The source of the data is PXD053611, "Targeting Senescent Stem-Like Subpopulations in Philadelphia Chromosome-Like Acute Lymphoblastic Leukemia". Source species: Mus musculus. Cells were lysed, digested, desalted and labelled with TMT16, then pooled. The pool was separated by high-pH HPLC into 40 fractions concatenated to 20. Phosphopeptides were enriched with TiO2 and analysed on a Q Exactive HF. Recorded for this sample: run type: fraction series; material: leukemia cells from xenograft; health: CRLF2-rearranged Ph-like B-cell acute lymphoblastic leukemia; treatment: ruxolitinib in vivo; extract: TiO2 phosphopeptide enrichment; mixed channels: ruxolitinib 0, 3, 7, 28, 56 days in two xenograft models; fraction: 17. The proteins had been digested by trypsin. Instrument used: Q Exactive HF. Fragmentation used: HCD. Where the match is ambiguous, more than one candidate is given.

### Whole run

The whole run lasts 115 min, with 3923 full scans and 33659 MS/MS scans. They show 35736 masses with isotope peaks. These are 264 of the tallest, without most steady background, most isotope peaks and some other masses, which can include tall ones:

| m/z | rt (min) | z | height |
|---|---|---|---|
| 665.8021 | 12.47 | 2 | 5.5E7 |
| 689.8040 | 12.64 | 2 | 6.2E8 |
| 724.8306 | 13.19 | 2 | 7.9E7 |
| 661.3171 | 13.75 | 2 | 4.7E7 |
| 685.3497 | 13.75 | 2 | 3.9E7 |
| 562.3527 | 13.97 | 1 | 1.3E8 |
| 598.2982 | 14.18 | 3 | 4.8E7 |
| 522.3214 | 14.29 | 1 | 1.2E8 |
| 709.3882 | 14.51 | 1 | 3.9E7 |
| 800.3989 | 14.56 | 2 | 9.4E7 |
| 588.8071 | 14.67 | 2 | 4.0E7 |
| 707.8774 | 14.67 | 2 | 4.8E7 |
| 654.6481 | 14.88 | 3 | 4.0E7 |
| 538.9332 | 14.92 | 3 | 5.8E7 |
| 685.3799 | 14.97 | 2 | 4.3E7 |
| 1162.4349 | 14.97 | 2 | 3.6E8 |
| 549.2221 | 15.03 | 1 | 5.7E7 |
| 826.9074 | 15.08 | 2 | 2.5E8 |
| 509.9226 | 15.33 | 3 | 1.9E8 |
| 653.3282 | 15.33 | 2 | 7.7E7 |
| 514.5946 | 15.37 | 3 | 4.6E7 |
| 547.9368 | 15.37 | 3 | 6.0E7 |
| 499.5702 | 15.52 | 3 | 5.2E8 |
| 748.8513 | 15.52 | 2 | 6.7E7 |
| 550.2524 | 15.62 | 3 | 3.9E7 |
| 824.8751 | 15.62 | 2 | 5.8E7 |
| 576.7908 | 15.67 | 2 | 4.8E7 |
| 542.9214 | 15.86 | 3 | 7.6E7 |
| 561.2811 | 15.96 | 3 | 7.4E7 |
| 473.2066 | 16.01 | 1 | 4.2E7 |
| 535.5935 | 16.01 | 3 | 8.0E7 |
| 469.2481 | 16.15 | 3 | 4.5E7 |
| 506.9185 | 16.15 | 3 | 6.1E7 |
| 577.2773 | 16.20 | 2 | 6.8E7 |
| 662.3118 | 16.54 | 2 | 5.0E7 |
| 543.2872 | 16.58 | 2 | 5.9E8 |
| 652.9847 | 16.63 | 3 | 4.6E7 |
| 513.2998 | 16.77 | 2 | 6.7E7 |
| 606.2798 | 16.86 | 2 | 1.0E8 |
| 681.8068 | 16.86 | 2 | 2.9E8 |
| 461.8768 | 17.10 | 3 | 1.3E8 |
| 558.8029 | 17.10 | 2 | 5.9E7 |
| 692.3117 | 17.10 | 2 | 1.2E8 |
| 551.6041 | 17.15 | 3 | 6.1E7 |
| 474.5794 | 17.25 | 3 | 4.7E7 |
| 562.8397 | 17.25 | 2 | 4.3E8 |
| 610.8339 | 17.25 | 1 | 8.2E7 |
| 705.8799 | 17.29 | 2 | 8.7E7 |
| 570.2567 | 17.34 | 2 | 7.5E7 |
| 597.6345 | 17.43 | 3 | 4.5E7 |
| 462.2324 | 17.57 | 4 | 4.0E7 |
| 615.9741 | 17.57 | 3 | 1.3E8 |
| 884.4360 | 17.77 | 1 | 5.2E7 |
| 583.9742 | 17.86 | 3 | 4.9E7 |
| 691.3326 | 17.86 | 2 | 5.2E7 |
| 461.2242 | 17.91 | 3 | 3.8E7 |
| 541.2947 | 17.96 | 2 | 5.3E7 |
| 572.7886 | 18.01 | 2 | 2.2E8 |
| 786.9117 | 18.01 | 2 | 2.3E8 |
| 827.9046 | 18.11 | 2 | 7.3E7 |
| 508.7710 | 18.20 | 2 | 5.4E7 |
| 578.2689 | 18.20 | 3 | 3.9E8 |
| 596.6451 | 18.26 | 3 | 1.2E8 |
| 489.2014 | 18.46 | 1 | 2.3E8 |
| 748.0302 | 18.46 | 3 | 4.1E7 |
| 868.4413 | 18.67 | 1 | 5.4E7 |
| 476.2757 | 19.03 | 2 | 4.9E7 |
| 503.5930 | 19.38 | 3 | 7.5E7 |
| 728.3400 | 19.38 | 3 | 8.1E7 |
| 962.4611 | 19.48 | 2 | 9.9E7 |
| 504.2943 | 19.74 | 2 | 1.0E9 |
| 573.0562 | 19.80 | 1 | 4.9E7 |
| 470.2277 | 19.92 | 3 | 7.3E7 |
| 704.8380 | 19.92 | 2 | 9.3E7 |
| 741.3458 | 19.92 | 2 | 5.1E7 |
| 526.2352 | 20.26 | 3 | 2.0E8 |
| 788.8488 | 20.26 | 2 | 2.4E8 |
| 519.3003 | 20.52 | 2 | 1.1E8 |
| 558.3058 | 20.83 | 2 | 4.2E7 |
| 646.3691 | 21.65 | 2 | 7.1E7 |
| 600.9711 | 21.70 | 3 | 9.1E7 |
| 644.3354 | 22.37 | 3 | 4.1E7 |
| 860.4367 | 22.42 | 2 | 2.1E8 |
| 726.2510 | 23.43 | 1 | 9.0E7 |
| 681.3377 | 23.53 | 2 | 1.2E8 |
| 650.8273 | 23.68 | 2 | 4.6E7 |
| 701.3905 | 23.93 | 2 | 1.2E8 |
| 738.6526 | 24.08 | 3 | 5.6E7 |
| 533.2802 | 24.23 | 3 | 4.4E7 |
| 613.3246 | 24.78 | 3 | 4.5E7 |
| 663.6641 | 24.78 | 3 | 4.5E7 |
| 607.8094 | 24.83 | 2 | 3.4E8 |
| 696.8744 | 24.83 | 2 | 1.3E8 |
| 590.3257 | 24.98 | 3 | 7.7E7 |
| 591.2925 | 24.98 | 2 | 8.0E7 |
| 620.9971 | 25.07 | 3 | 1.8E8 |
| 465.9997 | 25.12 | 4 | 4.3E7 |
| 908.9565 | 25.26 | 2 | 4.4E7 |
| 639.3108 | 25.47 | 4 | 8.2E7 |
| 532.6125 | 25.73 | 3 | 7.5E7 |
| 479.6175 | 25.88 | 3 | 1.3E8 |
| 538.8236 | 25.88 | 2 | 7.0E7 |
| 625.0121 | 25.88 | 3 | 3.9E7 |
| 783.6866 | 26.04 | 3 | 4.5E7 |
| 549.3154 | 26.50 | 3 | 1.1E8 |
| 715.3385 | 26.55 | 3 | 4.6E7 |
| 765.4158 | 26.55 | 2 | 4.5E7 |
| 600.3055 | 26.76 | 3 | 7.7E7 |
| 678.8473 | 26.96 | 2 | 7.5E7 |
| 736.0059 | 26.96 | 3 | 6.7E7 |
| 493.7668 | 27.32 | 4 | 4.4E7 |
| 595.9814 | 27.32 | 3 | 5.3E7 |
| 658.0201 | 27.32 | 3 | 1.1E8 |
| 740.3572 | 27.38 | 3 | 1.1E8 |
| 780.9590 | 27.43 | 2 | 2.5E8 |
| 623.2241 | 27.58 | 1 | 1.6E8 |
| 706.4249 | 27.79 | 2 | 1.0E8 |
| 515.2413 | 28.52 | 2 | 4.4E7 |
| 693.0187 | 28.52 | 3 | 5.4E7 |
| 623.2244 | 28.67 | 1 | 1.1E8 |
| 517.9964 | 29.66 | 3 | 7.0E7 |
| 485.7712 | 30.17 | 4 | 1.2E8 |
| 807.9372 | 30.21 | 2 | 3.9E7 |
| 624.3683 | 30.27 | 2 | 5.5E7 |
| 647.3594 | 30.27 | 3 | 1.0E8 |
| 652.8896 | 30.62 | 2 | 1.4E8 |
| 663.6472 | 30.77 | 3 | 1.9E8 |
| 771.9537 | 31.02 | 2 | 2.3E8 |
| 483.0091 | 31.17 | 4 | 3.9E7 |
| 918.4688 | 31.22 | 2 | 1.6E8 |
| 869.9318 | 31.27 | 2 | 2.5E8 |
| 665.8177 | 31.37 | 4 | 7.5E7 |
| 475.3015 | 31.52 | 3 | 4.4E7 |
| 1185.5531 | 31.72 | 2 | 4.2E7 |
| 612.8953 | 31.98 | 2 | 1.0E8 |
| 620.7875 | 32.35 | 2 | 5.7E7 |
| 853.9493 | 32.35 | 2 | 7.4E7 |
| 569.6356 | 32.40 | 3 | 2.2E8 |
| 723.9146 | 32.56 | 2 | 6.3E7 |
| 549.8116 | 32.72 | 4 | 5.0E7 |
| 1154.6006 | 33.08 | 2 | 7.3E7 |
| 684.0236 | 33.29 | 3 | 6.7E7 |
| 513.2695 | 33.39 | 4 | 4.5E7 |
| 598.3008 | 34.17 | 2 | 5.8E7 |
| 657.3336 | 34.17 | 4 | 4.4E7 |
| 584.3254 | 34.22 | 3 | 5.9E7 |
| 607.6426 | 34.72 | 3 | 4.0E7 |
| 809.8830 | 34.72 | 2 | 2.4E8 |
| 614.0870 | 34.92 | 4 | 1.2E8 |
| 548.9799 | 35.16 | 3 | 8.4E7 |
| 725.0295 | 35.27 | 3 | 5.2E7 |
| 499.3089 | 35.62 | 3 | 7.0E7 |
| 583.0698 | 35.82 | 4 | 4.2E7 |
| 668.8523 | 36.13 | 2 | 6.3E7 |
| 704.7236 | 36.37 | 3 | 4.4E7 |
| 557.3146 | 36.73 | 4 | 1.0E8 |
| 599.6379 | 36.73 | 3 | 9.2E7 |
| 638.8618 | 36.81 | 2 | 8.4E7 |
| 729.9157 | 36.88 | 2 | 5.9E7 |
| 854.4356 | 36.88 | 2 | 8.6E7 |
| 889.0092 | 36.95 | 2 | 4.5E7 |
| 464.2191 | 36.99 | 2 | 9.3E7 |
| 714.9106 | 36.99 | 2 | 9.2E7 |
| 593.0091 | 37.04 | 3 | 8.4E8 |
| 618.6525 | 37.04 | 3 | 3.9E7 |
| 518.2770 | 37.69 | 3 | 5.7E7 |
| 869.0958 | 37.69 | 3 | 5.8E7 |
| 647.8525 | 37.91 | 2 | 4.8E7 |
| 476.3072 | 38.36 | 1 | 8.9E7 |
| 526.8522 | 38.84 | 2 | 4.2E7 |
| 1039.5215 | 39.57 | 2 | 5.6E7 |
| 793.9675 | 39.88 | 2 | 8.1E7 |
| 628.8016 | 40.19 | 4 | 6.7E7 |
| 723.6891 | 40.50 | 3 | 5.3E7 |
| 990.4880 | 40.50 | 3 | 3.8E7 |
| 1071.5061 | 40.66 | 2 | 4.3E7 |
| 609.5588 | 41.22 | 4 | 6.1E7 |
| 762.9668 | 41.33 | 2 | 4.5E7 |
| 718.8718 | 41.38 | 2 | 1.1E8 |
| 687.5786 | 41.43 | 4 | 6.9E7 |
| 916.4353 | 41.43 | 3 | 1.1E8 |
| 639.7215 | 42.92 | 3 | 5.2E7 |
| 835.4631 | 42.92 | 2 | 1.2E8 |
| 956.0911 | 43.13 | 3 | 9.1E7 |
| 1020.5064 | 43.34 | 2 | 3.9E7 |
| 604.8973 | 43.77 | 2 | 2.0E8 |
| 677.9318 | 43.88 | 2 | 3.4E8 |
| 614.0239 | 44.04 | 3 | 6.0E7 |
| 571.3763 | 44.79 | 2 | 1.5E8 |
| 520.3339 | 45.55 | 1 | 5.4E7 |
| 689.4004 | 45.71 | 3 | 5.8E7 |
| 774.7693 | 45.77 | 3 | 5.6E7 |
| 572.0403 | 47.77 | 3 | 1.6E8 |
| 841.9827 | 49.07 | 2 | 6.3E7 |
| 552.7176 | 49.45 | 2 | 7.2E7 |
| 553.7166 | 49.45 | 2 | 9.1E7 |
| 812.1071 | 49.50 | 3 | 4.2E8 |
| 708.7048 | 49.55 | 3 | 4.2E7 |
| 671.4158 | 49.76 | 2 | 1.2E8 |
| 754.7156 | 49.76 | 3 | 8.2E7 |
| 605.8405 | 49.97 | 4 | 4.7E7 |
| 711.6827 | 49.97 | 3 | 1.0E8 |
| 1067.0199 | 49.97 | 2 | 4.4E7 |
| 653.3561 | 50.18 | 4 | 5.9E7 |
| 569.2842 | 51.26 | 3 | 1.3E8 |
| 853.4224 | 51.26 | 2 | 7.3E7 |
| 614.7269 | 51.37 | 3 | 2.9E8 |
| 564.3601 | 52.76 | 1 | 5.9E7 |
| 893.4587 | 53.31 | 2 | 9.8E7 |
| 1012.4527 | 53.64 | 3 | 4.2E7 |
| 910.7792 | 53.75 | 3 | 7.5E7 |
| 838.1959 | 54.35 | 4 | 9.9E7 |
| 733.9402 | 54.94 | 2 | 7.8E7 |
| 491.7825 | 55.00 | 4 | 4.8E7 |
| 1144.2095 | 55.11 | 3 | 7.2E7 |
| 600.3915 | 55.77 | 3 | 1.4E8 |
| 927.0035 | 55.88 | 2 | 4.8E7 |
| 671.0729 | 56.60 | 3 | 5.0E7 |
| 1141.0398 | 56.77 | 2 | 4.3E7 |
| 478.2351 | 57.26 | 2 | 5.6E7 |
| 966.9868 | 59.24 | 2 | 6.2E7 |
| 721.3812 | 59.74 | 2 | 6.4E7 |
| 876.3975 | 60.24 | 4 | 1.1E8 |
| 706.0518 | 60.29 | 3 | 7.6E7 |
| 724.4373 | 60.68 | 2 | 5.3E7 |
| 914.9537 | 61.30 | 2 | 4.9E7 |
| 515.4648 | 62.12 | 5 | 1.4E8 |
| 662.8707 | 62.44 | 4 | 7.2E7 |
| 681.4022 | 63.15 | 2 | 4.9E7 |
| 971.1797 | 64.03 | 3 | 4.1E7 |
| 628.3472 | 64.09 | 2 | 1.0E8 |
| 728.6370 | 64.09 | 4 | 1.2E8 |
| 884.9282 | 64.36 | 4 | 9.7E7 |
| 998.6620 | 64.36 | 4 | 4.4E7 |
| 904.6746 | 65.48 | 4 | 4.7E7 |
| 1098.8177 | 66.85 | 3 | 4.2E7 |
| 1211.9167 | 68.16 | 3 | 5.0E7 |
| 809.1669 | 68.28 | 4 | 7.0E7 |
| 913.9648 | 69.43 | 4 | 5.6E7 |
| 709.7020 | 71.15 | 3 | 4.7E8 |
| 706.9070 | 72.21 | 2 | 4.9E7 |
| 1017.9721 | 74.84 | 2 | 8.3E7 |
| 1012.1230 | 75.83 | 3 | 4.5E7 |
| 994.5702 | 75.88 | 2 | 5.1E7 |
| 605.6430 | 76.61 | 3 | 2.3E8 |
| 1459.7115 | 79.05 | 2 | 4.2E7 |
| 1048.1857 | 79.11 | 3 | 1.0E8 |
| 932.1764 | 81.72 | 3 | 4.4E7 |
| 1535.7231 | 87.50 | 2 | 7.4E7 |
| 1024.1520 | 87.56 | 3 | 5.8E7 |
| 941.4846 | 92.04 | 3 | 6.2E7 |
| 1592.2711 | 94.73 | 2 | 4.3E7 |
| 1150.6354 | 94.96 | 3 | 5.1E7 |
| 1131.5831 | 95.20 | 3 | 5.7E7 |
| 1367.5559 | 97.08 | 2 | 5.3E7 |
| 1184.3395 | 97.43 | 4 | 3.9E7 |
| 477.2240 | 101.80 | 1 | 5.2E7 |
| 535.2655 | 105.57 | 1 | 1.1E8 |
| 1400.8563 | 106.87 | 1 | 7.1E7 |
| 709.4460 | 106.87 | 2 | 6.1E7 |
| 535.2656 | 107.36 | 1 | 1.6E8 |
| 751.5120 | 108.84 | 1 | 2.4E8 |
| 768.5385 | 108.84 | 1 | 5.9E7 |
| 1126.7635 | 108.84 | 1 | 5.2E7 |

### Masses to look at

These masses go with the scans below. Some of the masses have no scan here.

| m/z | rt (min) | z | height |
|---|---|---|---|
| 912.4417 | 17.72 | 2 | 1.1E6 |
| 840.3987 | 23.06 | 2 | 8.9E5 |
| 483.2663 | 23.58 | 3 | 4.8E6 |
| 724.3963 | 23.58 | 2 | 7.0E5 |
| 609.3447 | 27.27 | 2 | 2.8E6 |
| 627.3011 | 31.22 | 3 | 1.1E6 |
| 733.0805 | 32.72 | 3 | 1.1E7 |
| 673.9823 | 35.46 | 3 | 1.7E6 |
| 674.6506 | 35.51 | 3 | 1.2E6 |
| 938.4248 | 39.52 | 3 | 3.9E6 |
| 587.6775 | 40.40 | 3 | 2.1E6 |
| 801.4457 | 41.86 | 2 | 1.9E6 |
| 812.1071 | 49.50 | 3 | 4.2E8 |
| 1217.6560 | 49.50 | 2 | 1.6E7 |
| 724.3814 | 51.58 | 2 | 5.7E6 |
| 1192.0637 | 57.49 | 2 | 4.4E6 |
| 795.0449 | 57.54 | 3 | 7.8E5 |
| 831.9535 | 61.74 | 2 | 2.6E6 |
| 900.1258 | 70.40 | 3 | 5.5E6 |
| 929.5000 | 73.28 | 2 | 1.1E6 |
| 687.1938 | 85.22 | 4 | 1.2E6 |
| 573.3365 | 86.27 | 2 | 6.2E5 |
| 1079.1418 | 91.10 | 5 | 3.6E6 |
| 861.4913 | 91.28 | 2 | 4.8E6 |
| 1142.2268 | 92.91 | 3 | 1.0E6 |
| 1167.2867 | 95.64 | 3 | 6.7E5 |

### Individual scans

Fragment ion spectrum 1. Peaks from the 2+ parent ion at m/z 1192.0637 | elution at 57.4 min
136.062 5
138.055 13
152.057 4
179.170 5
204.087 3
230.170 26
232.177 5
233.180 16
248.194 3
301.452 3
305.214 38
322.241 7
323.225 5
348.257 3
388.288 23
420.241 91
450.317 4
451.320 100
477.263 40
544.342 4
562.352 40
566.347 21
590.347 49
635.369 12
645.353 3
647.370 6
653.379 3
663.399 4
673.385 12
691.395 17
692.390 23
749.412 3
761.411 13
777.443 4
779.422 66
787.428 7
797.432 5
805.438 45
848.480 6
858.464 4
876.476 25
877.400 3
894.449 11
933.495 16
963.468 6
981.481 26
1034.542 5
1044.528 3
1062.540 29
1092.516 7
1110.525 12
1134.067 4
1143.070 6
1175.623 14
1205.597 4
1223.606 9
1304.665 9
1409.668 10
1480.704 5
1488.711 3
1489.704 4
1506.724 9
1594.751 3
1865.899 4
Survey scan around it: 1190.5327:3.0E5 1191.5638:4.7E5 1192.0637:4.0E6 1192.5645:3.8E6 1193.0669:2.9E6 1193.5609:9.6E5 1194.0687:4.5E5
Peak annotations:
ion	m/z
y1 +K[TMTpro]	451.32
y2 +D	566.35
y5 +SGS[Phospho]	877.40
b1 +[TMTpro]-D	420.24
b2 +G	477.26
b3 +L	590.35
b4 +T	691.40
b5 +N	805.44
b6 +A	876.48
b7 +G	933.50
b8 +E	1062.54
b9 +L	1175.62
b10 +E	1304.67
b12 +SD	1506.72
y3-H3PO4	635.37
y4-H3PO4	692.39
y5-H3PO4	779.42
y6-H3PO4	894.45
y7-H3PO4	981.48
y8-H3PO4	1110.53
y9-H3PO4	1223.61
y11-H3PO4	1409.67
y12-H3PO4	1480.70
y13-H3PO4	1594.75
y16-H3PO4	1865.90
b4-H2O	673.39
b5-H2O	787.43
b6-H2O	858.46
b8-H2O	1044.53
b12-H2O	1488.71
b12-NH3	1489.70
a3	562.35
a4	663.40
a5	777.44
a6	848.48
a8	1034.54
precursor-H3PO4++	1143.07
intact tag	305.21
Proposed peptide: [TMTpro]-DGLTNAGELESDSGS[Phospho]DK[TMTpro]
P(correct): 85%
Runners-up: [TMTpro]-DGLTNAGELESDS[Phospho]GSDK[TMTpro] [10%]
The peaks do not settle the modification site.

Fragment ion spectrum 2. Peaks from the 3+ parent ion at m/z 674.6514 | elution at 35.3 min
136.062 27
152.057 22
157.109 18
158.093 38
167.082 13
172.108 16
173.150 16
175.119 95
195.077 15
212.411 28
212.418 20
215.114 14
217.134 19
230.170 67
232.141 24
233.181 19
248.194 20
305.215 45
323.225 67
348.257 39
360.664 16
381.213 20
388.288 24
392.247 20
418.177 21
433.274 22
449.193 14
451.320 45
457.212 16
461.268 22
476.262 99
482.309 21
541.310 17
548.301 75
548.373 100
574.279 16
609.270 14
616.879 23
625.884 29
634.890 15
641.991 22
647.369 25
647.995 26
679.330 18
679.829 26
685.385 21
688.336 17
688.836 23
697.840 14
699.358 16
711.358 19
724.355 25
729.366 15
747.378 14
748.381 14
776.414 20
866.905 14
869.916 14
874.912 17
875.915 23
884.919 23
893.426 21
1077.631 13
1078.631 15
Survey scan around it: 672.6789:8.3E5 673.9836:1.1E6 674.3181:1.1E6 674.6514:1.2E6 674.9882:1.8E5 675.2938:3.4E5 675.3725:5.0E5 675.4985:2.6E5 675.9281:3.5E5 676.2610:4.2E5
Peak annotations:
ion	m/z
y1 +R	175.12
y2 +G	232.14
y4 +PF	476.26
y7 +PSS	747.38
b1 +[TMTpro]-Q	433.27
b2 +D	548.30
b3 +V	647.37
b4 +E	776.41
y1-H2O	157.11
y1-NH3	158.09
y2-NH3	215.11
y7-H2O	729.37
intact tag	305.22
y7 isotope	748.38
Proposed peptide: [TMTpro]-QDVET[Phospho]C[Carbamidomethyl]RPSSPFGR with an M+2 precursor
P(correct): 55%
Runners-up: [TMTpro]-QDVETC[Carbamidomethyl]RPSS[Phospho]PFGR with an M+2 precursor [35%]; [TMTpro]-QDVETC[Carbamidomethyl]RPS[Phospho]SPFGR with an M+2 precursor [5%]
The peaks do not settle the modification site.

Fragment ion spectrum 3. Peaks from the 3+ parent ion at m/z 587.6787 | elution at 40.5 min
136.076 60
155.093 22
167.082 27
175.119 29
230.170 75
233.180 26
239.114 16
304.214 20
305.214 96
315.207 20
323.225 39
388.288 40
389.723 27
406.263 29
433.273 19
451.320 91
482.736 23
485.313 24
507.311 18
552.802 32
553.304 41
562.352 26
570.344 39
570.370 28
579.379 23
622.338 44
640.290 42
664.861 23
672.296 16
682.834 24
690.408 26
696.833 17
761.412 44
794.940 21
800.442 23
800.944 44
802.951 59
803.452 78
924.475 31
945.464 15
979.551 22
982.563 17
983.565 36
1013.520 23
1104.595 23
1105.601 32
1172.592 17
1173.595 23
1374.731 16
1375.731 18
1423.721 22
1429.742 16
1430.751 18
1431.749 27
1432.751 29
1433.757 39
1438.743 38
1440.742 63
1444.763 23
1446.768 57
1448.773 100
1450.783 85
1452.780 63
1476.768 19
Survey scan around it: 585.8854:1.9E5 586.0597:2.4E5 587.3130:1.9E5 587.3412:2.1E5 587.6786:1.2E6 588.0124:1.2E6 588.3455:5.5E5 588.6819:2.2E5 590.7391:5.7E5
Peak annotations:
ion	m/z
y1 +K[TMTpro]	451.32
y2 +Q	579.38
y6++	570.34
b1 +[TMTpro]-T	406.26
b2 +T	507.31
b3 +D	622.34
b4++ +R	389.72
y2-NH3	562.35
y3-NH3	690.41
b4-NH3	761.41
b5-NH3	924.48
Imm-Y	136.08
intact tag	305.21
Proposed peptide: [TMTpro]-TTDRYIQQK[TMTpro]
P(correct): 99%
Runners-up: none in contention

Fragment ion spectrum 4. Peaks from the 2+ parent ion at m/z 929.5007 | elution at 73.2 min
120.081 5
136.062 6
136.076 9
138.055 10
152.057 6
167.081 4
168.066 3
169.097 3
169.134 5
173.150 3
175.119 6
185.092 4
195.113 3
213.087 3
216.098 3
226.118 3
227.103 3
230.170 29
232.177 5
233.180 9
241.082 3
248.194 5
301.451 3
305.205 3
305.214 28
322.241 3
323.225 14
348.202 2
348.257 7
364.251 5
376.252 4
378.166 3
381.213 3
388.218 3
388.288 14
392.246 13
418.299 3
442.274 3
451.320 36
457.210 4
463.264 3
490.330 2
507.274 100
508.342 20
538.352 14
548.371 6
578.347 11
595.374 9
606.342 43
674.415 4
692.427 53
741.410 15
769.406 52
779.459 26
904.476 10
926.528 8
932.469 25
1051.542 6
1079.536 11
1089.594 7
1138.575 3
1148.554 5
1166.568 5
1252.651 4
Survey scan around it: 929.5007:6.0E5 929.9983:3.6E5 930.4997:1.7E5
Peak annotations:
ion	m/z
y1 +K[TMTpro]	451.32
y2 +G	508.34
y3 +S	595.37
y4 +P	692.43
y5 +S	779.46
y6 +F	926.53
y7 +Y	1089.59
y8 +Y	1252.65
b1 +[TMTpro]-S	392.25
b2 +D	507.27
b3 +V	606.34
b4 +Y	769.41
b5 +Y	932.47
b6 +F	1079.54
b7 +S	1166.57
y2-H2O	490.33
y4-H2O	674.42
b7-H2O	1148.55
a1	364.25
a3	578.35
a4	741.41
a5	904.48
a6	1051.54
a7	1138.58
internal-SP-H2O	167.08
internal-SP	185.09
internal-DVY	378.17
Imm-F	120.08
Imm-Y	136.08
intact tag	305.21
Proposed peptide: [TMTpro]-SDVYYFSPSGK[TMTpro]
P(correct): 99%
Runners-up: none in contention

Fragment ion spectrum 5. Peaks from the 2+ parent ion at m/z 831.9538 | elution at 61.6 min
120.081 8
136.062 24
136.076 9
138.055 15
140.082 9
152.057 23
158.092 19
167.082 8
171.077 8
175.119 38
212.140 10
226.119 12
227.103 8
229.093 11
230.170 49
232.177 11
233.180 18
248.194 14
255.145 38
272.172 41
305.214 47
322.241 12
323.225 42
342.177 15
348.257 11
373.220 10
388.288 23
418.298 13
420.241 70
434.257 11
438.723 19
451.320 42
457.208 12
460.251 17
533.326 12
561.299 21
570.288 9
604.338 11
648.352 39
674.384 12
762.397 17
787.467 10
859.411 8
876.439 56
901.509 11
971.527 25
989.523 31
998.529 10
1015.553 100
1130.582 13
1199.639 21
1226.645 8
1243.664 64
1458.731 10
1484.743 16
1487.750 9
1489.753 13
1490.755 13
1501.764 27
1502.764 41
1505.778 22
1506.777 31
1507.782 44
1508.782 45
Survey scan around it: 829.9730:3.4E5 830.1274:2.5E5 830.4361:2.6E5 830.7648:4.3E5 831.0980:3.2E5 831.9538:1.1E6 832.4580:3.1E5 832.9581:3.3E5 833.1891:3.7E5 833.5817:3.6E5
Peak annotations:
ion	m/z
y1 +R	175.12
y2 +P	272.17
y3 +T	373.22
y4 +S	460.25
y5 +T	561.30
y6 +I	674.38
y7 +L	787.47
y8 +N	901.51
y9 +N	1015.55
y10 +D	1130.58
y11 +I	1243.66
b1 +[TMTpro]-D	420.24
b2 +I	533.33
b3 +D	648.35
b4 +N	762.40
b5 +N	876.44
b6 +L	989.52
y1-NH3	158.09
y2-NH3	255.15
y9-NH3	998.53
y11-NH3	1226.65
b5-NH3	859.41
internal-NN	229.09
internal-NNL	342.18
internal-IDNN	457.21
intact tag	305.21
Proposed peptide: [TMTpro]-DIDNNLITSTPR
P(correct): 99%
Runners-up: none in contention

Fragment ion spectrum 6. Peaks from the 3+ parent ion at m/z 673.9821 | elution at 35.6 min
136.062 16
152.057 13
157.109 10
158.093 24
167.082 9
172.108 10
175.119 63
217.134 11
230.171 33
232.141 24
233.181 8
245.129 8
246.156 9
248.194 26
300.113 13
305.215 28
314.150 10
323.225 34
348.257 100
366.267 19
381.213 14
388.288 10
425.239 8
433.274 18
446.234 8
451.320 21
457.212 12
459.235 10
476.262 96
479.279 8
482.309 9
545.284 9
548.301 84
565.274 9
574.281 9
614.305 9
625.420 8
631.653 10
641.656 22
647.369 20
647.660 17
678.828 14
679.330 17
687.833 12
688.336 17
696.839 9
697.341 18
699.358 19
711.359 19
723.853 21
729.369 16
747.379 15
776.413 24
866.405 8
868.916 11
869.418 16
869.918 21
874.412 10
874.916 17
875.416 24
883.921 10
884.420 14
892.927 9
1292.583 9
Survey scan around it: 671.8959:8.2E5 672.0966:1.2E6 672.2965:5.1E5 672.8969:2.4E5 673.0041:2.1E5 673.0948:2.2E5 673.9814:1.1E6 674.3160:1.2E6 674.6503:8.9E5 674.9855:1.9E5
Peak annotations:
ion	m/z
y1 +R	175.12
y2 +G	232.14
y4 +PF	476.26
b1 +[TMTpro]-Q	433.27
b2 +D	548.30
b3 +V	647.37
b4 +E	776.41
y1-H2O	157.11
y1-NH3	158.09
y4-NH3	459.24
y5-H3PO4	545.28
y7-H3PO4	729.37
y12-H3PO4++	687.83
b10-H3PO4++	723.85
intact tag	305.22
y12-H3PO4++ isotope	688.34
Proposed peptide: [TMTpro]-QDVETC[Carbamidomethyl]RPSS[Phospho]PFGR
P(correct): 85%
Runners-up: [TMTpro]-QDVET[Phospho]C[Carbamidomethyl]RPSSPFGR [10%]
The peaks do not settle the modification site.

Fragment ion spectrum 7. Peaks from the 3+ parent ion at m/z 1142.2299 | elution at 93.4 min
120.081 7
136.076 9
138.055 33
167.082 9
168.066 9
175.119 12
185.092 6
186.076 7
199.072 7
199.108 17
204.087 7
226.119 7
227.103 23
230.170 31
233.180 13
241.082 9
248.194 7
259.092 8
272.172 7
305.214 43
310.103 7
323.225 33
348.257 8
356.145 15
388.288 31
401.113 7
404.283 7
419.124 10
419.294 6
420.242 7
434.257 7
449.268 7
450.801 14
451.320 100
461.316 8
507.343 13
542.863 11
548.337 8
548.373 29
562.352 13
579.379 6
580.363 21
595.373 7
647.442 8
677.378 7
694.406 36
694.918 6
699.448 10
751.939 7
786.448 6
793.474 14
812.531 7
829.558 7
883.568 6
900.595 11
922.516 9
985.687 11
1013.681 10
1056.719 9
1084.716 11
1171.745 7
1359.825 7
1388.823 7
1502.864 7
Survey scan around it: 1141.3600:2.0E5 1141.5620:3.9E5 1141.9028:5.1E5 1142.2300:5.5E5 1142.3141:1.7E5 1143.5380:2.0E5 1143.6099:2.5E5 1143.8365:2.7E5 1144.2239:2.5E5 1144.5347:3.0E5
Peak annotations:
ion	m/z
y1 +K[TMTpro]	451.32
y2 +E	580.36
y3 +N	694.41
y4 +V	793.47
y5 +E	922.52
b1 +[TMTpro]-R	461.32
b3++ +LA	323.23
b5 +AL	829.56
b6 +A	900.60
b6++	450.80
b7 +L	1013.68
b7++	507.34
b8 +A	1084.72
b8++	542.86
b9 +S	1171.75
y2-H2O	562.35
y3-NH3	677.38
b4-NH3	699.45
b5-NH3	812.53
b6-NH3	883.57
a7	985.69
a8	1056.72
internal-PE-CO	199.11
internal-PE	227.10
internal-EE-H2O	241.08
internal-EE	259.09
internal-PEE	356.15
internal-EEC[Carbamidomethyl]-H2O	401.11
internal-EEC[Carbamidomethyl]	419.12
intact tag	305.21
Proposed peptide: [TMTpro]-RLAALALASSENSST[Phospho]PEEC[Carbamidomethyl]EEVNEK[TMTpro] with an M+2 precursor
P(correct): 40%
Runners-up: [TMTpro]-RLAALALASSENSS[Phospho]TPEEC[Carbamidomethyl]EEVNEK[TMTpro] with an M+2 precursor [20%]; [TMTpro]-RLAALALASSENS[Phospho]STPEEC[Carbamidomethyl]EEVNEK[TMTpro] with an M+2 precursor [15%]; [TMTpro]-RLAALALASS[Phospho]ENSSTPEEC[Carbamidomethyl]EEVNEK[TMTpro] with an M+2 precursor [10%]
The peaks do not settle the modification site.

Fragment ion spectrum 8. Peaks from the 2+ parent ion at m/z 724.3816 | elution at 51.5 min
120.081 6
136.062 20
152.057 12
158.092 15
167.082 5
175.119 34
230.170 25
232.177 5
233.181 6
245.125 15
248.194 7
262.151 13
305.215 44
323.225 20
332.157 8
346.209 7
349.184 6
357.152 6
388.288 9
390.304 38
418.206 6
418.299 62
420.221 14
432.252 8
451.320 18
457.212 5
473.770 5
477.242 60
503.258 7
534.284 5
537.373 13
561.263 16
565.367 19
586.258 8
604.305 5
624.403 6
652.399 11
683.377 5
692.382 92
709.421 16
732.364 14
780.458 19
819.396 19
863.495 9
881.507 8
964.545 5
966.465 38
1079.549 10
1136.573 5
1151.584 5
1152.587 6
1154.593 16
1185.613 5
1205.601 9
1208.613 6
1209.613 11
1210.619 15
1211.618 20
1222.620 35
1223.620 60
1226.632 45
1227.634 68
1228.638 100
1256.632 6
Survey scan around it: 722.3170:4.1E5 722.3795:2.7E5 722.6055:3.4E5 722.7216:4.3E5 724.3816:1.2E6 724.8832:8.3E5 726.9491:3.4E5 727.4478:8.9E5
Peak annotations:
ion	m/z
y1 +R	175.12
y2 +S	262.15
y3 +S	349.18
y4 +A	420.22
b1 +[TMTpro]-L	418.30
b2 +F	565.37
b3 +S	652.40
b4 +G	709.42
b5 +A	780.46
b6 +T	881.51
y1-NH3	158.09
y2-NH3	245.13
y3-NH3	332.16
y5-CH4SO	503.26
y6-CH4SO	604.31
y8-CH4SO	732.36
y9-CH4SO	819.40
y10-CH4SO	966.47
b6-H2O	863.50
b7-CH4SO	964.55
a1	390.30
a2	537.37
a3	624.40
precursor-CH4SO++	692.38
Imm-F	120.08
intact tag	305.22
Proposed peptide: [TMTpro]-LFSGATM[Oxidation]ASSR
P(correct): 99%
Runners-up: none in contention

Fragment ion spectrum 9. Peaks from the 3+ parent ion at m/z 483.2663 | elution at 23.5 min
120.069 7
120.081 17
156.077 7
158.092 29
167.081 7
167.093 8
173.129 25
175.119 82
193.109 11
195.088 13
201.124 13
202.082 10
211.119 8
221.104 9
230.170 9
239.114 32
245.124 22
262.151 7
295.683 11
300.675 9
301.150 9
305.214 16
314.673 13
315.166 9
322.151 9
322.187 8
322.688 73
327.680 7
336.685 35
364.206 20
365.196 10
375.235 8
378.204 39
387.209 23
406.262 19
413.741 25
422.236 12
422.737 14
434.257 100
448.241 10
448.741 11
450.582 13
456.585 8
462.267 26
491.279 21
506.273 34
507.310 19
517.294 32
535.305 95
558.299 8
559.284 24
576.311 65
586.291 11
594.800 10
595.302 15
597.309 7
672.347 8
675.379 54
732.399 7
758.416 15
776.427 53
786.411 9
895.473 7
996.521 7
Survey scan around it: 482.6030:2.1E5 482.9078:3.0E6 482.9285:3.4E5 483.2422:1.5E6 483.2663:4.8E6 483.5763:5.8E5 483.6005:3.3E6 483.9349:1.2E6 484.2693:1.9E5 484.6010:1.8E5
Peak annotations:
ion	m/z
y1 +R	175.12
y2 +S	262.15
y3 +L	375.24
y4 +S	462.27
y5 +N	576.31
y6 +V	675.38
y7 +T	776.43
b1 +[TMTpro]-E	434.26
b2 +T	535.31
b3++ +H	336.69
b4++ +T	387.21
y1-NH3	158.09
y2-NH3	245.12
y5-H2O	558.30
y5-NH3	559.28
y7-H2O	758.42
y8-H2O	895.47
y8-H2O++	448.24
y9-H2O	996.52
b2-H2O	517.29
b3-H2O++	327.68
b4-H2O++	378.20
a1	406.26
a2	507.31
internal-TV-CO	173.13
internal-TV	201.12
internal-NS	202.08
internal-TH-CO	211.12
internal-TH-H2O	221.10
internal-TH	239.11
internal-VNS	301.15
internal-TVN	315.17
intact tag	305.21
y8-H2O++ isotope	448.74
Proposed peptide: [TMTpro]-ETHTVNSLSR
P(correct): 99%
Runners-up: none in contention

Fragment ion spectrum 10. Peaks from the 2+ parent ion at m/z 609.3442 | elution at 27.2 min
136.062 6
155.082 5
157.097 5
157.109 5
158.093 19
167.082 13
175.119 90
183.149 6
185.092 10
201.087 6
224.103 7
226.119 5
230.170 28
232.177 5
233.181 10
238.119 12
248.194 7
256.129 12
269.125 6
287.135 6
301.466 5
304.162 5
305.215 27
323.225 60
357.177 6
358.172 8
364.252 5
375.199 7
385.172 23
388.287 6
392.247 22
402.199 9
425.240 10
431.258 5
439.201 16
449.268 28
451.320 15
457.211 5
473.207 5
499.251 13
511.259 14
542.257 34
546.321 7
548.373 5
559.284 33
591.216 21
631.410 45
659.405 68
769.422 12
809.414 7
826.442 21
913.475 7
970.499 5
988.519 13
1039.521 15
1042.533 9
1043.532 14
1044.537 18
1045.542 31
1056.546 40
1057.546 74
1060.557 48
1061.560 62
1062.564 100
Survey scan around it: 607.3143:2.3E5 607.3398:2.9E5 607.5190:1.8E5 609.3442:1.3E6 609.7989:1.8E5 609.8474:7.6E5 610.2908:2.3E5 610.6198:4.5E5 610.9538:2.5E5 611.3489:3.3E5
Peak annotations:
ion	m/z
y1 +R	175.12
y2 +E	304.16
y3 +A	375.20
y5 +PS	559.28
y7 +PL	769.42
y8 +G	826.44
b1 +[TMTpro]-S	392.25
b2 +G	449.27
b3 +P	546.32
b4 +L	659.41
y1-H2O	157.11
y1-NH3	158.09
y2-NH3	287.14
y3-NH3	358.17
y5-NH3	542.26
y8-NH3	809.41
b2-H2O	431.26
a1	364.25
a4	631.41
internal-PSA-H2O	238.12
internal-PSA	256.13
internal-PSAE	385.17
intact tag	305.22
Proposed peptide: [TMTpro]-SGPLPSAER
P(correct): 99%
Runners-up: none in contention

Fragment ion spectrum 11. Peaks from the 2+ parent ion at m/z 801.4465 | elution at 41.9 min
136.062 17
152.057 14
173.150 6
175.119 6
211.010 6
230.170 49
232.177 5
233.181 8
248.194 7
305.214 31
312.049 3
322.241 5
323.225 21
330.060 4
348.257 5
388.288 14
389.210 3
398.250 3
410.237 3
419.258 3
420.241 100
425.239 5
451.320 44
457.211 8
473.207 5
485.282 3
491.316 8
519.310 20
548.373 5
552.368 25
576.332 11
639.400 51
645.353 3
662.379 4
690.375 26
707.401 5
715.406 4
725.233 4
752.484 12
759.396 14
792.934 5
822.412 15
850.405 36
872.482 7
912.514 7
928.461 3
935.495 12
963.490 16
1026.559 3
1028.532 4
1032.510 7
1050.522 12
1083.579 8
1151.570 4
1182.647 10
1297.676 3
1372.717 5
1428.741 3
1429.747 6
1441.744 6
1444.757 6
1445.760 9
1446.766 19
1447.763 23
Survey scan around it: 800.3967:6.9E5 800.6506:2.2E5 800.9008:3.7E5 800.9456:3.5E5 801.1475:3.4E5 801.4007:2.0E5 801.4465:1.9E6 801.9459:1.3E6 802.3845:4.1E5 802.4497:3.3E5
Peak annotations:
ion	m/z
y1 +K[TMTpro]	451.32
y2 +T	552.37
y3 +S	639.40
y4 +I	752.48
y5 +C[Carbamidomethyl]	912.51
y6 +N	1026.56
y7 +G	1083.58
y8 +V	1182.65
b1 +[TMTpro]-D	420.24
b2 +V	519.31
b3 +G	576.33
b4 +N	690.38
b5 +C[Carbamidomethyl]	850.41
b6 +I	963.49
b7 +S	1050.52
b8 +T	1151.57
b7-H2O	1032.51
a2	491.32
a4	662.38
a5	822.41
a6	935.50
precursor-NH3++	792.93
intact tag	305.21
Proposed peptide: [TMTpro]-DVGNC[Carbamidomethyl]ISTK[TMTpro]
P(correct): 99%
Runners-up: none in contention

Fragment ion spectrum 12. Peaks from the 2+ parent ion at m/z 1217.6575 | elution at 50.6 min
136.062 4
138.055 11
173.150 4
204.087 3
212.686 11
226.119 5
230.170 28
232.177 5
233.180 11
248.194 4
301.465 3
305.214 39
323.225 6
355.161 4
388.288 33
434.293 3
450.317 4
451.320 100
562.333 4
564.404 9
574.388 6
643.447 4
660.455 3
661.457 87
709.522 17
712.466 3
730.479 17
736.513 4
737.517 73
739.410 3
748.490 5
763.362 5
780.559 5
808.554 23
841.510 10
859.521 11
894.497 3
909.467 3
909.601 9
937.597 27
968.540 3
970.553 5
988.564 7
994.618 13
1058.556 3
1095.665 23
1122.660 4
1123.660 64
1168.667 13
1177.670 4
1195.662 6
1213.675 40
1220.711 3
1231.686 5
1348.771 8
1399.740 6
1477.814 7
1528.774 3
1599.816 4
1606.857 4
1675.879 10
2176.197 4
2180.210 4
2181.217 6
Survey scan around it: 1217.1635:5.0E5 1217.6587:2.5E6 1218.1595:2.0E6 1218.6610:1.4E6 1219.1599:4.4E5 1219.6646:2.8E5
Peak annotations:
ion	m/z
y1 +K[TMTpro]	451.32
y2 +L	564.40
y3 +P	661.46
b1 +[TMTpro]-K[TMTpro]	737.52
b2 +A	808.55
b3 +E	937.60
b4 +G	994.62
b5 +E	1123.66
b6 +P	1220.71
b7 +Q	1348.77
b8 +E	1477.81
b8++	739.41
b9 +E	1606.86
y1-NH3	434.29
y3-H2O	643.45
y4-H3PO4	730.48
y5-H3PO4	859.52
y6-H3PO4	988.56
y8-H3PO4	1213.68
y10-H3PO4	1399.74
y11-H3PO4	1528.77
y12-H3PO4	1599.82
b10-H3PO4	1675.88
a1	709.52
a2	780.56
a3	909.60
a5	1095.67
precursor-H3PO4++	1168.67
internal-PQ	226.12
internal-EPQ	355.16
intact tag	305.21
Proposed peptide: [TMTpro]-K[TMTpro]AEGEPQEES[Phospho]PLK[TMTpro]
P(correct): 99%
Runners-up: none in contention

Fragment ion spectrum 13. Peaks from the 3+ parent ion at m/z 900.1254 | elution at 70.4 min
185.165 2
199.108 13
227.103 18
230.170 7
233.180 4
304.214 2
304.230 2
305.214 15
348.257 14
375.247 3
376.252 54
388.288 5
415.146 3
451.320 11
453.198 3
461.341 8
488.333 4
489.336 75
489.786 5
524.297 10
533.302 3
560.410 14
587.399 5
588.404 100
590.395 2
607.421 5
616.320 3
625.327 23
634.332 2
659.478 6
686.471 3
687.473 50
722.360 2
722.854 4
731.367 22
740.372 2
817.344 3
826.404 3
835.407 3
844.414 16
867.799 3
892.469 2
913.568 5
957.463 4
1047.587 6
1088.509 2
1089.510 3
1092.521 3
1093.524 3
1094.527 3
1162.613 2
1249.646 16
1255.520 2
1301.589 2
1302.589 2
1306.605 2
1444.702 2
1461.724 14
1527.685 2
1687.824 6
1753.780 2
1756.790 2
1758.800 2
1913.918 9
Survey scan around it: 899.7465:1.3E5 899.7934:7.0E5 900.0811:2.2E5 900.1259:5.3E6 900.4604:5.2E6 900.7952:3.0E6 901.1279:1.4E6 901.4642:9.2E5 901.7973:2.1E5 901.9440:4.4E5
Peak annotations:
ion	m/z
y1 +K[TMTpro]	451.32
y2 +R	607.42
y2++	304.21
y5++ +NQE	489.79
b1 +[TMTpro]-A	376.25
b2 +L	489.34
b3 +V	588.40
b4 +V	687.47
b6 +PE	913.57
y2-NH3	590.40
y6-H3PO4	1047.59
y6-H3PO4++	524.30
y7-H3PO4	1162.61
y8-H3PO4	1249.65
y8-H3PO4++	625.33
y10-H3PO4	1461.72
y10-H3PO4++	731.37
y12-H3PO4	1687.82
y12-H3PO4++	844.41
y14-H3PO4	1913.92
y14-H3PO4++	957.46
a1	348.26
a2	461.34
a3	560.41
a4	659.48
internal-PE-CO	199.11
internal-PE	227.10
internal-PDSD	415.15
internal-PEPE	453.20
intact tag	305.21
Proposed peptide: [TMTpro]-ALVVPEPEPDSDS[Phospho]NQERK[TMTpro]
P(correct): 95%
Runners-up: none in contention

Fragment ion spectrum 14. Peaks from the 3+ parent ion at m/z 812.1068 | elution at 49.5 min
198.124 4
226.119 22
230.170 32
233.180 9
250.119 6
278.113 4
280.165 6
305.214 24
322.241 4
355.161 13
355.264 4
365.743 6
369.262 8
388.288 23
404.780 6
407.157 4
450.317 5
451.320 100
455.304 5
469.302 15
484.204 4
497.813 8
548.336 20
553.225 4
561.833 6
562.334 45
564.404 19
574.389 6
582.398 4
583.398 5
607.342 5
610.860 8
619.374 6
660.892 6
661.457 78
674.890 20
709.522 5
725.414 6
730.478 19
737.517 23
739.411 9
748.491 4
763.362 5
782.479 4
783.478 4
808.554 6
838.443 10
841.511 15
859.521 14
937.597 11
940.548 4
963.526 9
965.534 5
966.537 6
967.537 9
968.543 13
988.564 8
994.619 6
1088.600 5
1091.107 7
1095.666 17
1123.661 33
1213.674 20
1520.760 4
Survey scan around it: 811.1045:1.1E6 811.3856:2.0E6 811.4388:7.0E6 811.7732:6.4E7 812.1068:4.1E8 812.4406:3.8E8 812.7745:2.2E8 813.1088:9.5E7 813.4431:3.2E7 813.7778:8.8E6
The same neutral mass as scan 12, at another charge. Shared peaks include that scan's b2, b3, b4, b5, b8++, y1, y2 and y3.
Peak annotations:
ion	m/z
y1 +K[TMTpro]	451.32
y2 +L	564.40
y3 +P	661.46
b1 +[TMTpro]-K[TMTpro]	737.52
b1++	369.26
b2 +A	808.55
b2++	404.78
b3 +E	937.60
b3++	469.30
b4 +G	994.62
b4++	497.81
b5 +E	1123.66
b5++	562.33
b6++ +P	610.86
b7++ +Q	674.89
b8++ +E	739.41
y4-H3PO4	730.48
y4-H3PO4++	365.74
y5-H3PO4	859.52
y6-H3PO4	988.56
y8-H3PO4	1213.67
y8-H3PO4++	607.34
b10-H3PO4++	838.44
a1	709.52
a5	1095.67
internal-PQ-CO	198.12
internal-PQ	226.12
internal-EPQ	355.16
internal-EPQE	484.20
intact tag	305.21
Proposed peptide: [TMTpro]-K[TMTpro]AEGEPQEES[Phospho]PLK[TMTpro]
P(correct): 99%
Runners-up: none in contention

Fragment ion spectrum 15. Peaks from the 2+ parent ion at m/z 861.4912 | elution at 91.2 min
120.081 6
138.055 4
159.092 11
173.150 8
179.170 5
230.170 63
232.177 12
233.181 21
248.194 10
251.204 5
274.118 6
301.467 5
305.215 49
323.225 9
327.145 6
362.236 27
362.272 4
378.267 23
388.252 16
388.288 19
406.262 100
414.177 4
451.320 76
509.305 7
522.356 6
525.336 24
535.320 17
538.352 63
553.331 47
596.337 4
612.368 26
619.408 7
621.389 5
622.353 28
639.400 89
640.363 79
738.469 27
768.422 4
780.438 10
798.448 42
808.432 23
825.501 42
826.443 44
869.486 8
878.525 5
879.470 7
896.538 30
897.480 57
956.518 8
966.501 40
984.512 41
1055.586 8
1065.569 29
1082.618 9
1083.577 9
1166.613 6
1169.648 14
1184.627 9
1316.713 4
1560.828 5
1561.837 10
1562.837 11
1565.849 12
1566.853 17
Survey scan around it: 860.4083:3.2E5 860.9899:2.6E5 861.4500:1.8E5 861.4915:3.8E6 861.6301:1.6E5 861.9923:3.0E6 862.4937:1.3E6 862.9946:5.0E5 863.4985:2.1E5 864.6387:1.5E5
Peak annotations:
ion	m/z
y1 +K[TMTpro]	451.32
y2 +S	538.35
y3 +T	639.40
y4 +V	738.47
y5 +S	825.50
y6 +A	896.54
y7 +W	1082.62
y8 +S	1169.65
y9 +F	1316.71
b1 +[TMTpro]-T	406.26
b2 +F	553.33
b3 +S	640.36
b4 +W	826.44
b5 +A	897.48
b6 +S	984.51
b7 +V	1083.58
b8 +T	1184.63
y3-H2O	621.39
y6-H2O	878.53
b2-H2O	535.32
b3-H2O	622.35
b4-H2O	808.43
b5-H2O	879.47
b6-H2O	966.50
b7-H2O	1065.57
b8-H2O	1166.61
a1	378.27
a2	525.34
a3	612.37
a4	798.45
a5	869.49
a6	956.52
a7	1055.59
internal-SW	274.12
Imm-F	120.08
Imm-W	159.09
intact tag	305.22
Proposed peptide: [TMTpro]-TFSWASVTSK[TMTpro]
P(correct): 99%
Runners-up: none in contention

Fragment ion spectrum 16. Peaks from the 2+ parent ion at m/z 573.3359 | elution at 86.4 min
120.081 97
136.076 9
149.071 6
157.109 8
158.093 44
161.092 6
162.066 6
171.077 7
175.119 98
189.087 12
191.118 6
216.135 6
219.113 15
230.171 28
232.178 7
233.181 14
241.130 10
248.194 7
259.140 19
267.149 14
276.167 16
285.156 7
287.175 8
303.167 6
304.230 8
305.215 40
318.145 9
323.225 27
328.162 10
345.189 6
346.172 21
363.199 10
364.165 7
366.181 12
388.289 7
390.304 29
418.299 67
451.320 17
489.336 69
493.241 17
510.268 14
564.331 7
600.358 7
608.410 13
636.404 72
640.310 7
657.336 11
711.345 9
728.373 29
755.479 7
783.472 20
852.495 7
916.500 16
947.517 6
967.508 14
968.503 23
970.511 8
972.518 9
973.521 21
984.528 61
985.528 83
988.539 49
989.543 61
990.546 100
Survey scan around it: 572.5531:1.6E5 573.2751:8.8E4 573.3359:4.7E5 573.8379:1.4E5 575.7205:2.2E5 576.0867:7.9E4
Peak annotations:
ion	m/z
y1 +R	175.12
y2 +T	276.17
y3 +S	363.20
y4 +F	510.27
y5 +F	657.34
y6 +A	728.37
b1 +[TMTpro]-I	418.30
b2 +A	489.34
b3 +F	636.40
b4 +F	783.47
y1-H2O	157.11
y1-NH3	158.09
y2-NH3	259.14
y3-H2O	345.19
y3-NH3	346.17
y4-NH3	493.24
y5-NH3	640.31
y6-NH3	711.35
b5-H2O	852.50
a1	390.30
a3	608.41
a4	755.48
precursor-H2O++	564.33
internal-ST-CO	161.09
internal-ST-H2O	171.08
internal-ST	189.09
internal-AF-CO	191.12
internal-AF	219.11
internal-AFF	366.18
Imm-F	120.08
intact tag	305.22
Proposed peptide: [TMTpro]-IAFFSTR
P(correct): 99%
Runners-up: none in contention

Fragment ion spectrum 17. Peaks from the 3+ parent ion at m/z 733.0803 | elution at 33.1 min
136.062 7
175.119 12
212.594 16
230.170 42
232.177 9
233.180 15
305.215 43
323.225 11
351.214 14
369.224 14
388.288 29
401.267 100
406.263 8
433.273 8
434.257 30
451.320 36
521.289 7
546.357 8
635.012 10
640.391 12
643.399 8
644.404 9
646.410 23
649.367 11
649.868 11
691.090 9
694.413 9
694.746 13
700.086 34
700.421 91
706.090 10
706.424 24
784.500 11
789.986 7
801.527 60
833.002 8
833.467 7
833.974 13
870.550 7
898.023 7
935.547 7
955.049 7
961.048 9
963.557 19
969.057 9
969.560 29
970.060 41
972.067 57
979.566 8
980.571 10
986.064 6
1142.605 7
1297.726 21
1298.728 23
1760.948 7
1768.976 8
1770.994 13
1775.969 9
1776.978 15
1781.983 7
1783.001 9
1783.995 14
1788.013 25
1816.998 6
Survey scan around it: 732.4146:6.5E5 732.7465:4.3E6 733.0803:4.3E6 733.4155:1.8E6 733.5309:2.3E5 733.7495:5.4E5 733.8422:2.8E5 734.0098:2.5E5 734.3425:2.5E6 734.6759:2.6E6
Peak annotations: none made
Proposed peptide: no reliable match

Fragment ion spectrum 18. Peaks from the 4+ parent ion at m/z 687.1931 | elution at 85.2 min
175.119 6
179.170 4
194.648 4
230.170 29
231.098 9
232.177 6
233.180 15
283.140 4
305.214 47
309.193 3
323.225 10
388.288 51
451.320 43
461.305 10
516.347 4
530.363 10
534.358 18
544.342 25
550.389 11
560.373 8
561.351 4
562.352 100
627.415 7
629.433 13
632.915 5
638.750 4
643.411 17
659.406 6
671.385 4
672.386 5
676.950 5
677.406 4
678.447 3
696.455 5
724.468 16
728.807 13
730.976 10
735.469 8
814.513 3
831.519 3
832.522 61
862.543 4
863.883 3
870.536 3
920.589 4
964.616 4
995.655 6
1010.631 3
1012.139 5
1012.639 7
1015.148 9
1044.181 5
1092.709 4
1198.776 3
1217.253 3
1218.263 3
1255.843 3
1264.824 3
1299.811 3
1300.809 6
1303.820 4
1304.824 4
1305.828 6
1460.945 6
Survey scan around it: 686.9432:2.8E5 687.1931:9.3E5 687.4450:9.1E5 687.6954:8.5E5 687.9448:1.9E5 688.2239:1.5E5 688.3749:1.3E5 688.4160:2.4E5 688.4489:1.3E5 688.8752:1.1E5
Peak annotations:
ion	m/z
y1 +K[TMTpro]	451.32
y2 +V	550.39
y3 +Q	678.45
y4 +G	735.47
y5 +P	832.52
y6 +K[TMTpro]	1264.82
y6++	632.92
y8 +PV	1460.95
y8++	730.98
y10++ +PK[TMTpro]	995.66
y11++ +P	1044.18
y11+++	696.46
y12++ +P	1092.71
y12+++	728.81
b2 +[Acetyl]-SK[TMTpro]	562.35
b3 +P	659.41
b6++ +PPK[TMTpro]	643.41
b9+++ +PVK[TMTpro]	638.75
b2-H2O	544.34
a2	534.36
internal-PGQ	283.14
internal-K[TMTpro]P	530.36
internal-K[TMTpro]PP	627.42
internal-K[TMTpro]PV	629.43
internal-K[TMTpro]PPP	724.47
internal-PPPK[TMTpro]PV	920.59
internal-PPK[TMTpro]PVK[TMTpro]	1255.84
intact tag	305.21
Proposed peptide: [Acetyl]-SK[TMTpro]PPPK[TMTpro]PVK[TMTpro]PGQVK[TMTpro]
P(correct): 99%
Runners-up: none in contention

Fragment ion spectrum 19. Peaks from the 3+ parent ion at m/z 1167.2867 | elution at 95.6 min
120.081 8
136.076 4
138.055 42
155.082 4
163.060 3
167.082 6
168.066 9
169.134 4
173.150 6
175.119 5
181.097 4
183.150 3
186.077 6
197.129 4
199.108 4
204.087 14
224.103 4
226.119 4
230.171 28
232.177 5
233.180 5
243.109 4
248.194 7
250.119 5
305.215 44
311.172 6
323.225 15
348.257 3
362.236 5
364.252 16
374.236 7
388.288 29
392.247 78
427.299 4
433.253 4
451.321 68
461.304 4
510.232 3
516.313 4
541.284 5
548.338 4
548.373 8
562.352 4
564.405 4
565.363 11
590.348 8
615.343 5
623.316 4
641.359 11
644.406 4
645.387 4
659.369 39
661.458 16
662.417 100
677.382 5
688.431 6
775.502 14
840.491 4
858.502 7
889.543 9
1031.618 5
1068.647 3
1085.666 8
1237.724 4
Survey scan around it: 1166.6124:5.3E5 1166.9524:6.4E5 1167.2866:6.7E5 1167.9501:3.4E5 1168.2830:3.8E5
Peak annotations:
ion	m/z
y1 +K[TMTpro]	451.32
y2 +N	565.36
y3 +P	662.42
y4 +L	775.50
y5 +N	889.54
y7 +PV	1085.67
b1 +[TMTpro]-S	392.25
b3 +PT	590.35
b4 +S	677.38
y2-NH3	548.34
y3-H2O	644.41
y3-NH3	645.39
y7-NH3	1068.65
b4-H2O	659.37
a1	364.25
a2	461.30
a3	562.35
internal-PV-CO	169.13
internal-PT-H2O	181.10
internal-PV	197.13
internal-PT	199.11
internal-QN	243.11
internal-PVN	311.17
internal-PASK[TMTpro]	688.43
Imm-F	120.08
intact tag	305.22
Proposed peptide: [TMTpro]-SPTSPT[Phospho]QNLFPASK[TMTpro]TS[Phospho]PVNLPNK[TMTpro] with an M+2 precursor
P(correct): 30%
Runners-up: [TMTpro]-SPTS[Phospho]PTQNLFPASK[TMTpro]TS[Phospho]PVNLPNK[TMTpro] with an M+2 precursor [20%]; [TMTpro]-SPTSPTQNLFPAS[Phospho]K[TMTpro]TS[Phospho]PVNLPNK[TMTpro] with an M+2 precursor [10%]; [TMTpro]-SPTSPTQNLFPASK[TMTpro]T[Phospho]S[Phospho]PVNLPNK[TMTpro] with an M+2 precursor [10%]
The peaks do not settle the modification site.

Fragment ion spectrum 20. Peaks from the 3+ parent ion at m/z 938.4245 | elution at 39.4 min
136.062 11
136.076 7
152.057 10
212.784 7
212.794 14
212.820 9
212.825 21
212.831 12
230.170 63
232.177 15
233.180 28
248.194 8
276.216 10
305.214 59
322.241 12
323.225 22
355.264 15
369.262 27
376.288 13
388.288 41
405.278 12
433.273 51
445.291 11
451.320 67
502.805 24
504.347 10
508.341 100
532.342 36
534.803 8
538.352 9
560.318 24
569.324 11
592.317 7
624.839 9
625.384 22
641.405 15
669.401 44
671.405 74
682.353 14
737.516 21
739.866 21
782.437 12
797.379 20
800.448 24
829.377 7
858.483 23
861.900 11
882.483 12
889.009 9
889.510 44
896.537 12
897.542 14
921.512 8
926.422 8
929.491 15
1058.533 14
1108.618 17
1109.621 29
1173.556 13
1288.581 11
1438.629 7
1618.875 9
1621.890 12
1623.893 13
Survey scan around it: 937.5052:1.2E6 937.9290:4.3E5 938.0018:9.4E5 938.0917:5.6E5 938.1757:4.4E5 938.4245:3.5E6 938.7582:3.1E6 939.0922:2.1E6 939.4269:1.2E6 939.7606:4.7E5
Peak annotations:
ion	m/z
y1 +K[TMTpro]	451.32
y2 +G	508.34
y3 +Y	671.41
y4 +E	800.45
y5 +E	929.49
y6 +E	1058.53
y7 +D	1173.56
y8 +D	1288.58
b1 +[TMTpro]-K[TMTpro]	737.52
b1++	369.26
y4-H2O	782.44
b4-H3PO4++	534.80
b5-H3PO4++	592.32
b9-H3PO4++	829.38
Imm-Y	136.08
intact tag	305.21
Proposed peptide: [TMTpro]-K[TMTpro]M[Oxidation]S[Phospho]DDDEDDEEEYGK[TMTpro]
P(correct): 99%
Runners-up: none in contention

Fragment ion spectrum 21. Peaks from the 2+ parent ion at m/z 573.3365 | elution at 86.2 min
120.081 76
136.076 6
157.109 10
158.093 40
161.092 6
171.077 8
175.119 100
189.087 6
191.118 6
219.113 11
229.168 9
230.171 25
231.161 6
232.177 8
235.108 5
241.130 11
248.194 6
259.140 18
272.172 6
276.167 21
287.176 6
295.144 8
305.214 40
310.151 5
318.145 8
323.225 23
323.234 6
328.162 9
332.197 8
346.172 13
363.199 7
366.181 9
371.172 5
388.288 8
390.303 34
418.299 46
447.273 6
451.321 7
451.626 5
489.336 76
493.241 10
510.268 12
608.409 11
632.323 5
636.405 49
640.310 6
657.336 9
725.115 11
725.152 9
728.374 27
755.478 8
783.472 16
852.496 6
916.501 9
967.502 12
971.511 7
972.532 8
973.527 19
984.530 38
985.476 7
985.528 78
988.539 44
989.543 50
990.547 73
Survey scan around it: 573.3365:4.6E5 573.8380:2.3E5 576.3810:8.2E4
The same precursor as scan 16 and at about the same time. Shared peaks include that scan's b3, b4, y1, y2, y3, y4, y5 and y6.
Peak annotations:
ion	m/z
y1 +R	175.12
y2 +T	276.17
y3 +S	363.20
y4 +F	510.27
y5 +F	657.34
y6 +A	728.37
b1 +[TMTpro]-I	418.30
b2 +A	489.34
b3 +F	636.41
b4 +F	783.47
y1-H2O	157.11
y1-NH3	158.09
y2-NH3	259.14
y3-NH3	346.17
y4-NH3	493.24
y5-NH3	640.31
b5-H2O	852.50
a1	390.30
a3	608.41
a4	755.48
internal-ST-CO	161.09
internal-ST-H2O	171.08
internal-ST	189.09
internal-AF-CO	191.12
internal-AF	219.11
internal-FS	235.11
internal-FF	295.14
internal-AFF	366.18
Imm-F	120.08
intact tag	305.21
Proposed peptide: [TMTpro]-IAFFSTR
P(correct): 99%
Runners-up: none in contention

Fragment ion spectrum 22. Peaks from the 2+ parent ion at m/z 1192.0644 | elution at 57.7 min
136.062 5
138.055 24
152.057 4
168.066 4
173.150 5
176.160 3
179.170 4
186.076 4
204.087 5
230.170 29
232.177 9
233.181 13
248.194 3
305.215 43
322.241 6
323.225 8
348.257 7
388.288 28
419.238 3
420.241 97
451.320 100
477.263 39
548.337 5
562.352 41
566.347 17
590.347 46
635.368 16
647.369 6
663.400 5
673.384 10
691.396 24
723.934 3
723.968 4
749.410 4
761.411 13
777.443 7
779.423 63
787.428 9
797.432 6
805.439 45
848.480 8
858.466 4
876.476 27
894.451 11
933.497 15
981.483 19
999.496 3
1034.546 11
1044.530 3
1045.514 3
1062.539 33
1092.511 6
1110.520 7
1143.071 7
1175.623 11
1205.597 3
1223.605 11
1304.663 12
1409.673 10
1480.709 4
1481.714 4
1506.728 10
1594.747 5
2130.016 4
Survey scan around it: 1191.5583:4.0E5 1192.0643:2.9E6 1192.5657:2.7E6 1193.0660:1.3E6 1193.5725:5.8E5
Same precursor as scan 1 and at about the same time. Recurring here: that scan's b6, b7, b8, b9, b10, b12, y1 and y2.
Peak annotations:
ion	m/z
y1 +K[TMTpro]	451.32
y2 +D	566.35
b1 +[TMTpro]-D	420.24
b2 +G	477.26
b3 +L	590.35
b4 +T	691.40
b5 +N	805.44
b6 +A	876.48
b7 +G	933.50
b8 +E	1062.54
b9 +L	1175.62
b10 +E	1304.66
b12 +SD	1506.73
y2-H2O	548.34
y3-H3PO4	635.37
y5-H3PO4	779.42
y6-H3PO4	894.45
y7-H3PO4	981.48
y8-H3PO4	1110.52
y9-H3PO4	1223.61
y11-H3PO4	1409.67
y12-H3PO4	1480.71
y13-H3PO4	1594.75
b4-H2O	673.38
b5-H2O	787.43
b6-H2O	858.47
b8-H2O	1044.53
b8-NH3	1045.51
a3	562.35
a4	663.40
a5	777.44
a6	848.48
a8	1034.55
precursor-H3PO4++	1143.07
intact tag	305.22
y12-H3PO4 isotope	1481.71
Proposed peptide: [TMTpro]-DGLTNAGELESDSGS[Phospho]DK[TMTpro]
P(correct): 95%
Runners-up: none in contention

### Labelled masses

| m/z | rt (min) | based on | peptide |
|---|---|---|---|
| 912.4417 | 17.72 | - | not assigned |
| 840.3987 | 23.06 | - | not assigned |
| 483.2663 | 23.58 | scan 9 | [TMTpro]-ETHTVNSLSR |
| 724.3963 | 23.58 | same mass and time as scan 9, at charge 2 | [TMTpro]-ETHTVNSLSR |
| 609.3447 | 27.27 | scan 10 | [TMTpro]-SGPLPSAER |
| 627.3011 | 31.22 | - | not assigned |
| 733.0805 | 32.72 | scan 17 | not assigned |
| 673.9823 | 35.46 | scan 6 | [TMTpro]-QDVETC[Carbamidomethyl]RPSS[Phospho]PFGR (site uncertain) |
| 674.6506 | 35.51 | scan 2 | [TMTpro]-QDVET[Phospho]C[Carbamidomethyl]RPSSPFGR with an M+2 precursor (site uncertain) |
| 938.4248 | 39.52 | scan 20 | [TMTpro]-K[TMTpro]M[Oxidation]S[Phospho]DDDEDDEEEYGK[TMTpro] |
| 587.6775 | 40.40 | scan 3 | [TMTpro]-TTDRYIQQK[TMTpro] |
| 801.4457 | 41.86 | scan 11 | [TMTpro]-DVGNC[Carbamidomethyl]ISTK[TMTpro] |
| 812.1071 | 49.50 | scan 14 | [TMTpro]-K[TMTpro]AEGEPQEES[Phospho]PLK[TMTpro] |
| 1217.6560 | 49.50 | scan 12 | [TMTpro]-K[TMTpro]AEGEPQEES[Phospho]PLK[TMTpro] |
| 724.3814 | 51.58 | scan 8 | [TMTpro]-LFSGATM[Oxidation]ASSR |
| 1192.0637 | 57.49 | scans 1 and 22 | [TMTpro]-DGLTNAGELESDSGS[Phospho]DK[TMTpro] |
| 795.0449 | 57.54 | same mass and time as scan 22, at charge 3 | [TMTpro]-DGLTNAGELESDSGS[Phospho]DK[TMTpro] |
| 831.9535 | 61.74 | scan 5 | [TMTpro]-DIDNNLITSTPR |
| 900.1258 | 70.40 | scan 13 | [TMTpro]-ALVVPEPEPDSDS[Phospho]NQERK[TMTpro] |
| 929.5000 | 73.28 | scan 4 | [TMTpro]-SDVYYFSPSGK[TMTpro] |
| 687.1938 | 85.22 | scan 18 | [Acetyl]-SK[TMTpro]PPPK[TMTpro]PVK[TMTpro]PGQVK[TMTpro] |
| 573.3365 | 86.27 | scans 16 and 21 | [TMTpro]-IAFFSTR |
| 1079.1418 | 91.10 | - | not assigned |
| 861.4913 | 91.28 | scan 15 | [TMTpro]-TFSWASVTSK[TMTpro] |
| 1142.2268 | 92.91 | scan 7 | [TMTpro]-RLAALALASSENSST[Phospho]PEEC[Carbamidomethyl]EEVNEK[TMTpro] with an M+2 precursor (site uncertain) |
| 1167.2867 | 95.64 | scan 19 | [TMTpro]-SPTSPT[Phospho]QNLFPASK[TMTpro]TS[Phospho]PVNLPNK[TMTpro] with an M+2 precursor (only a guess) |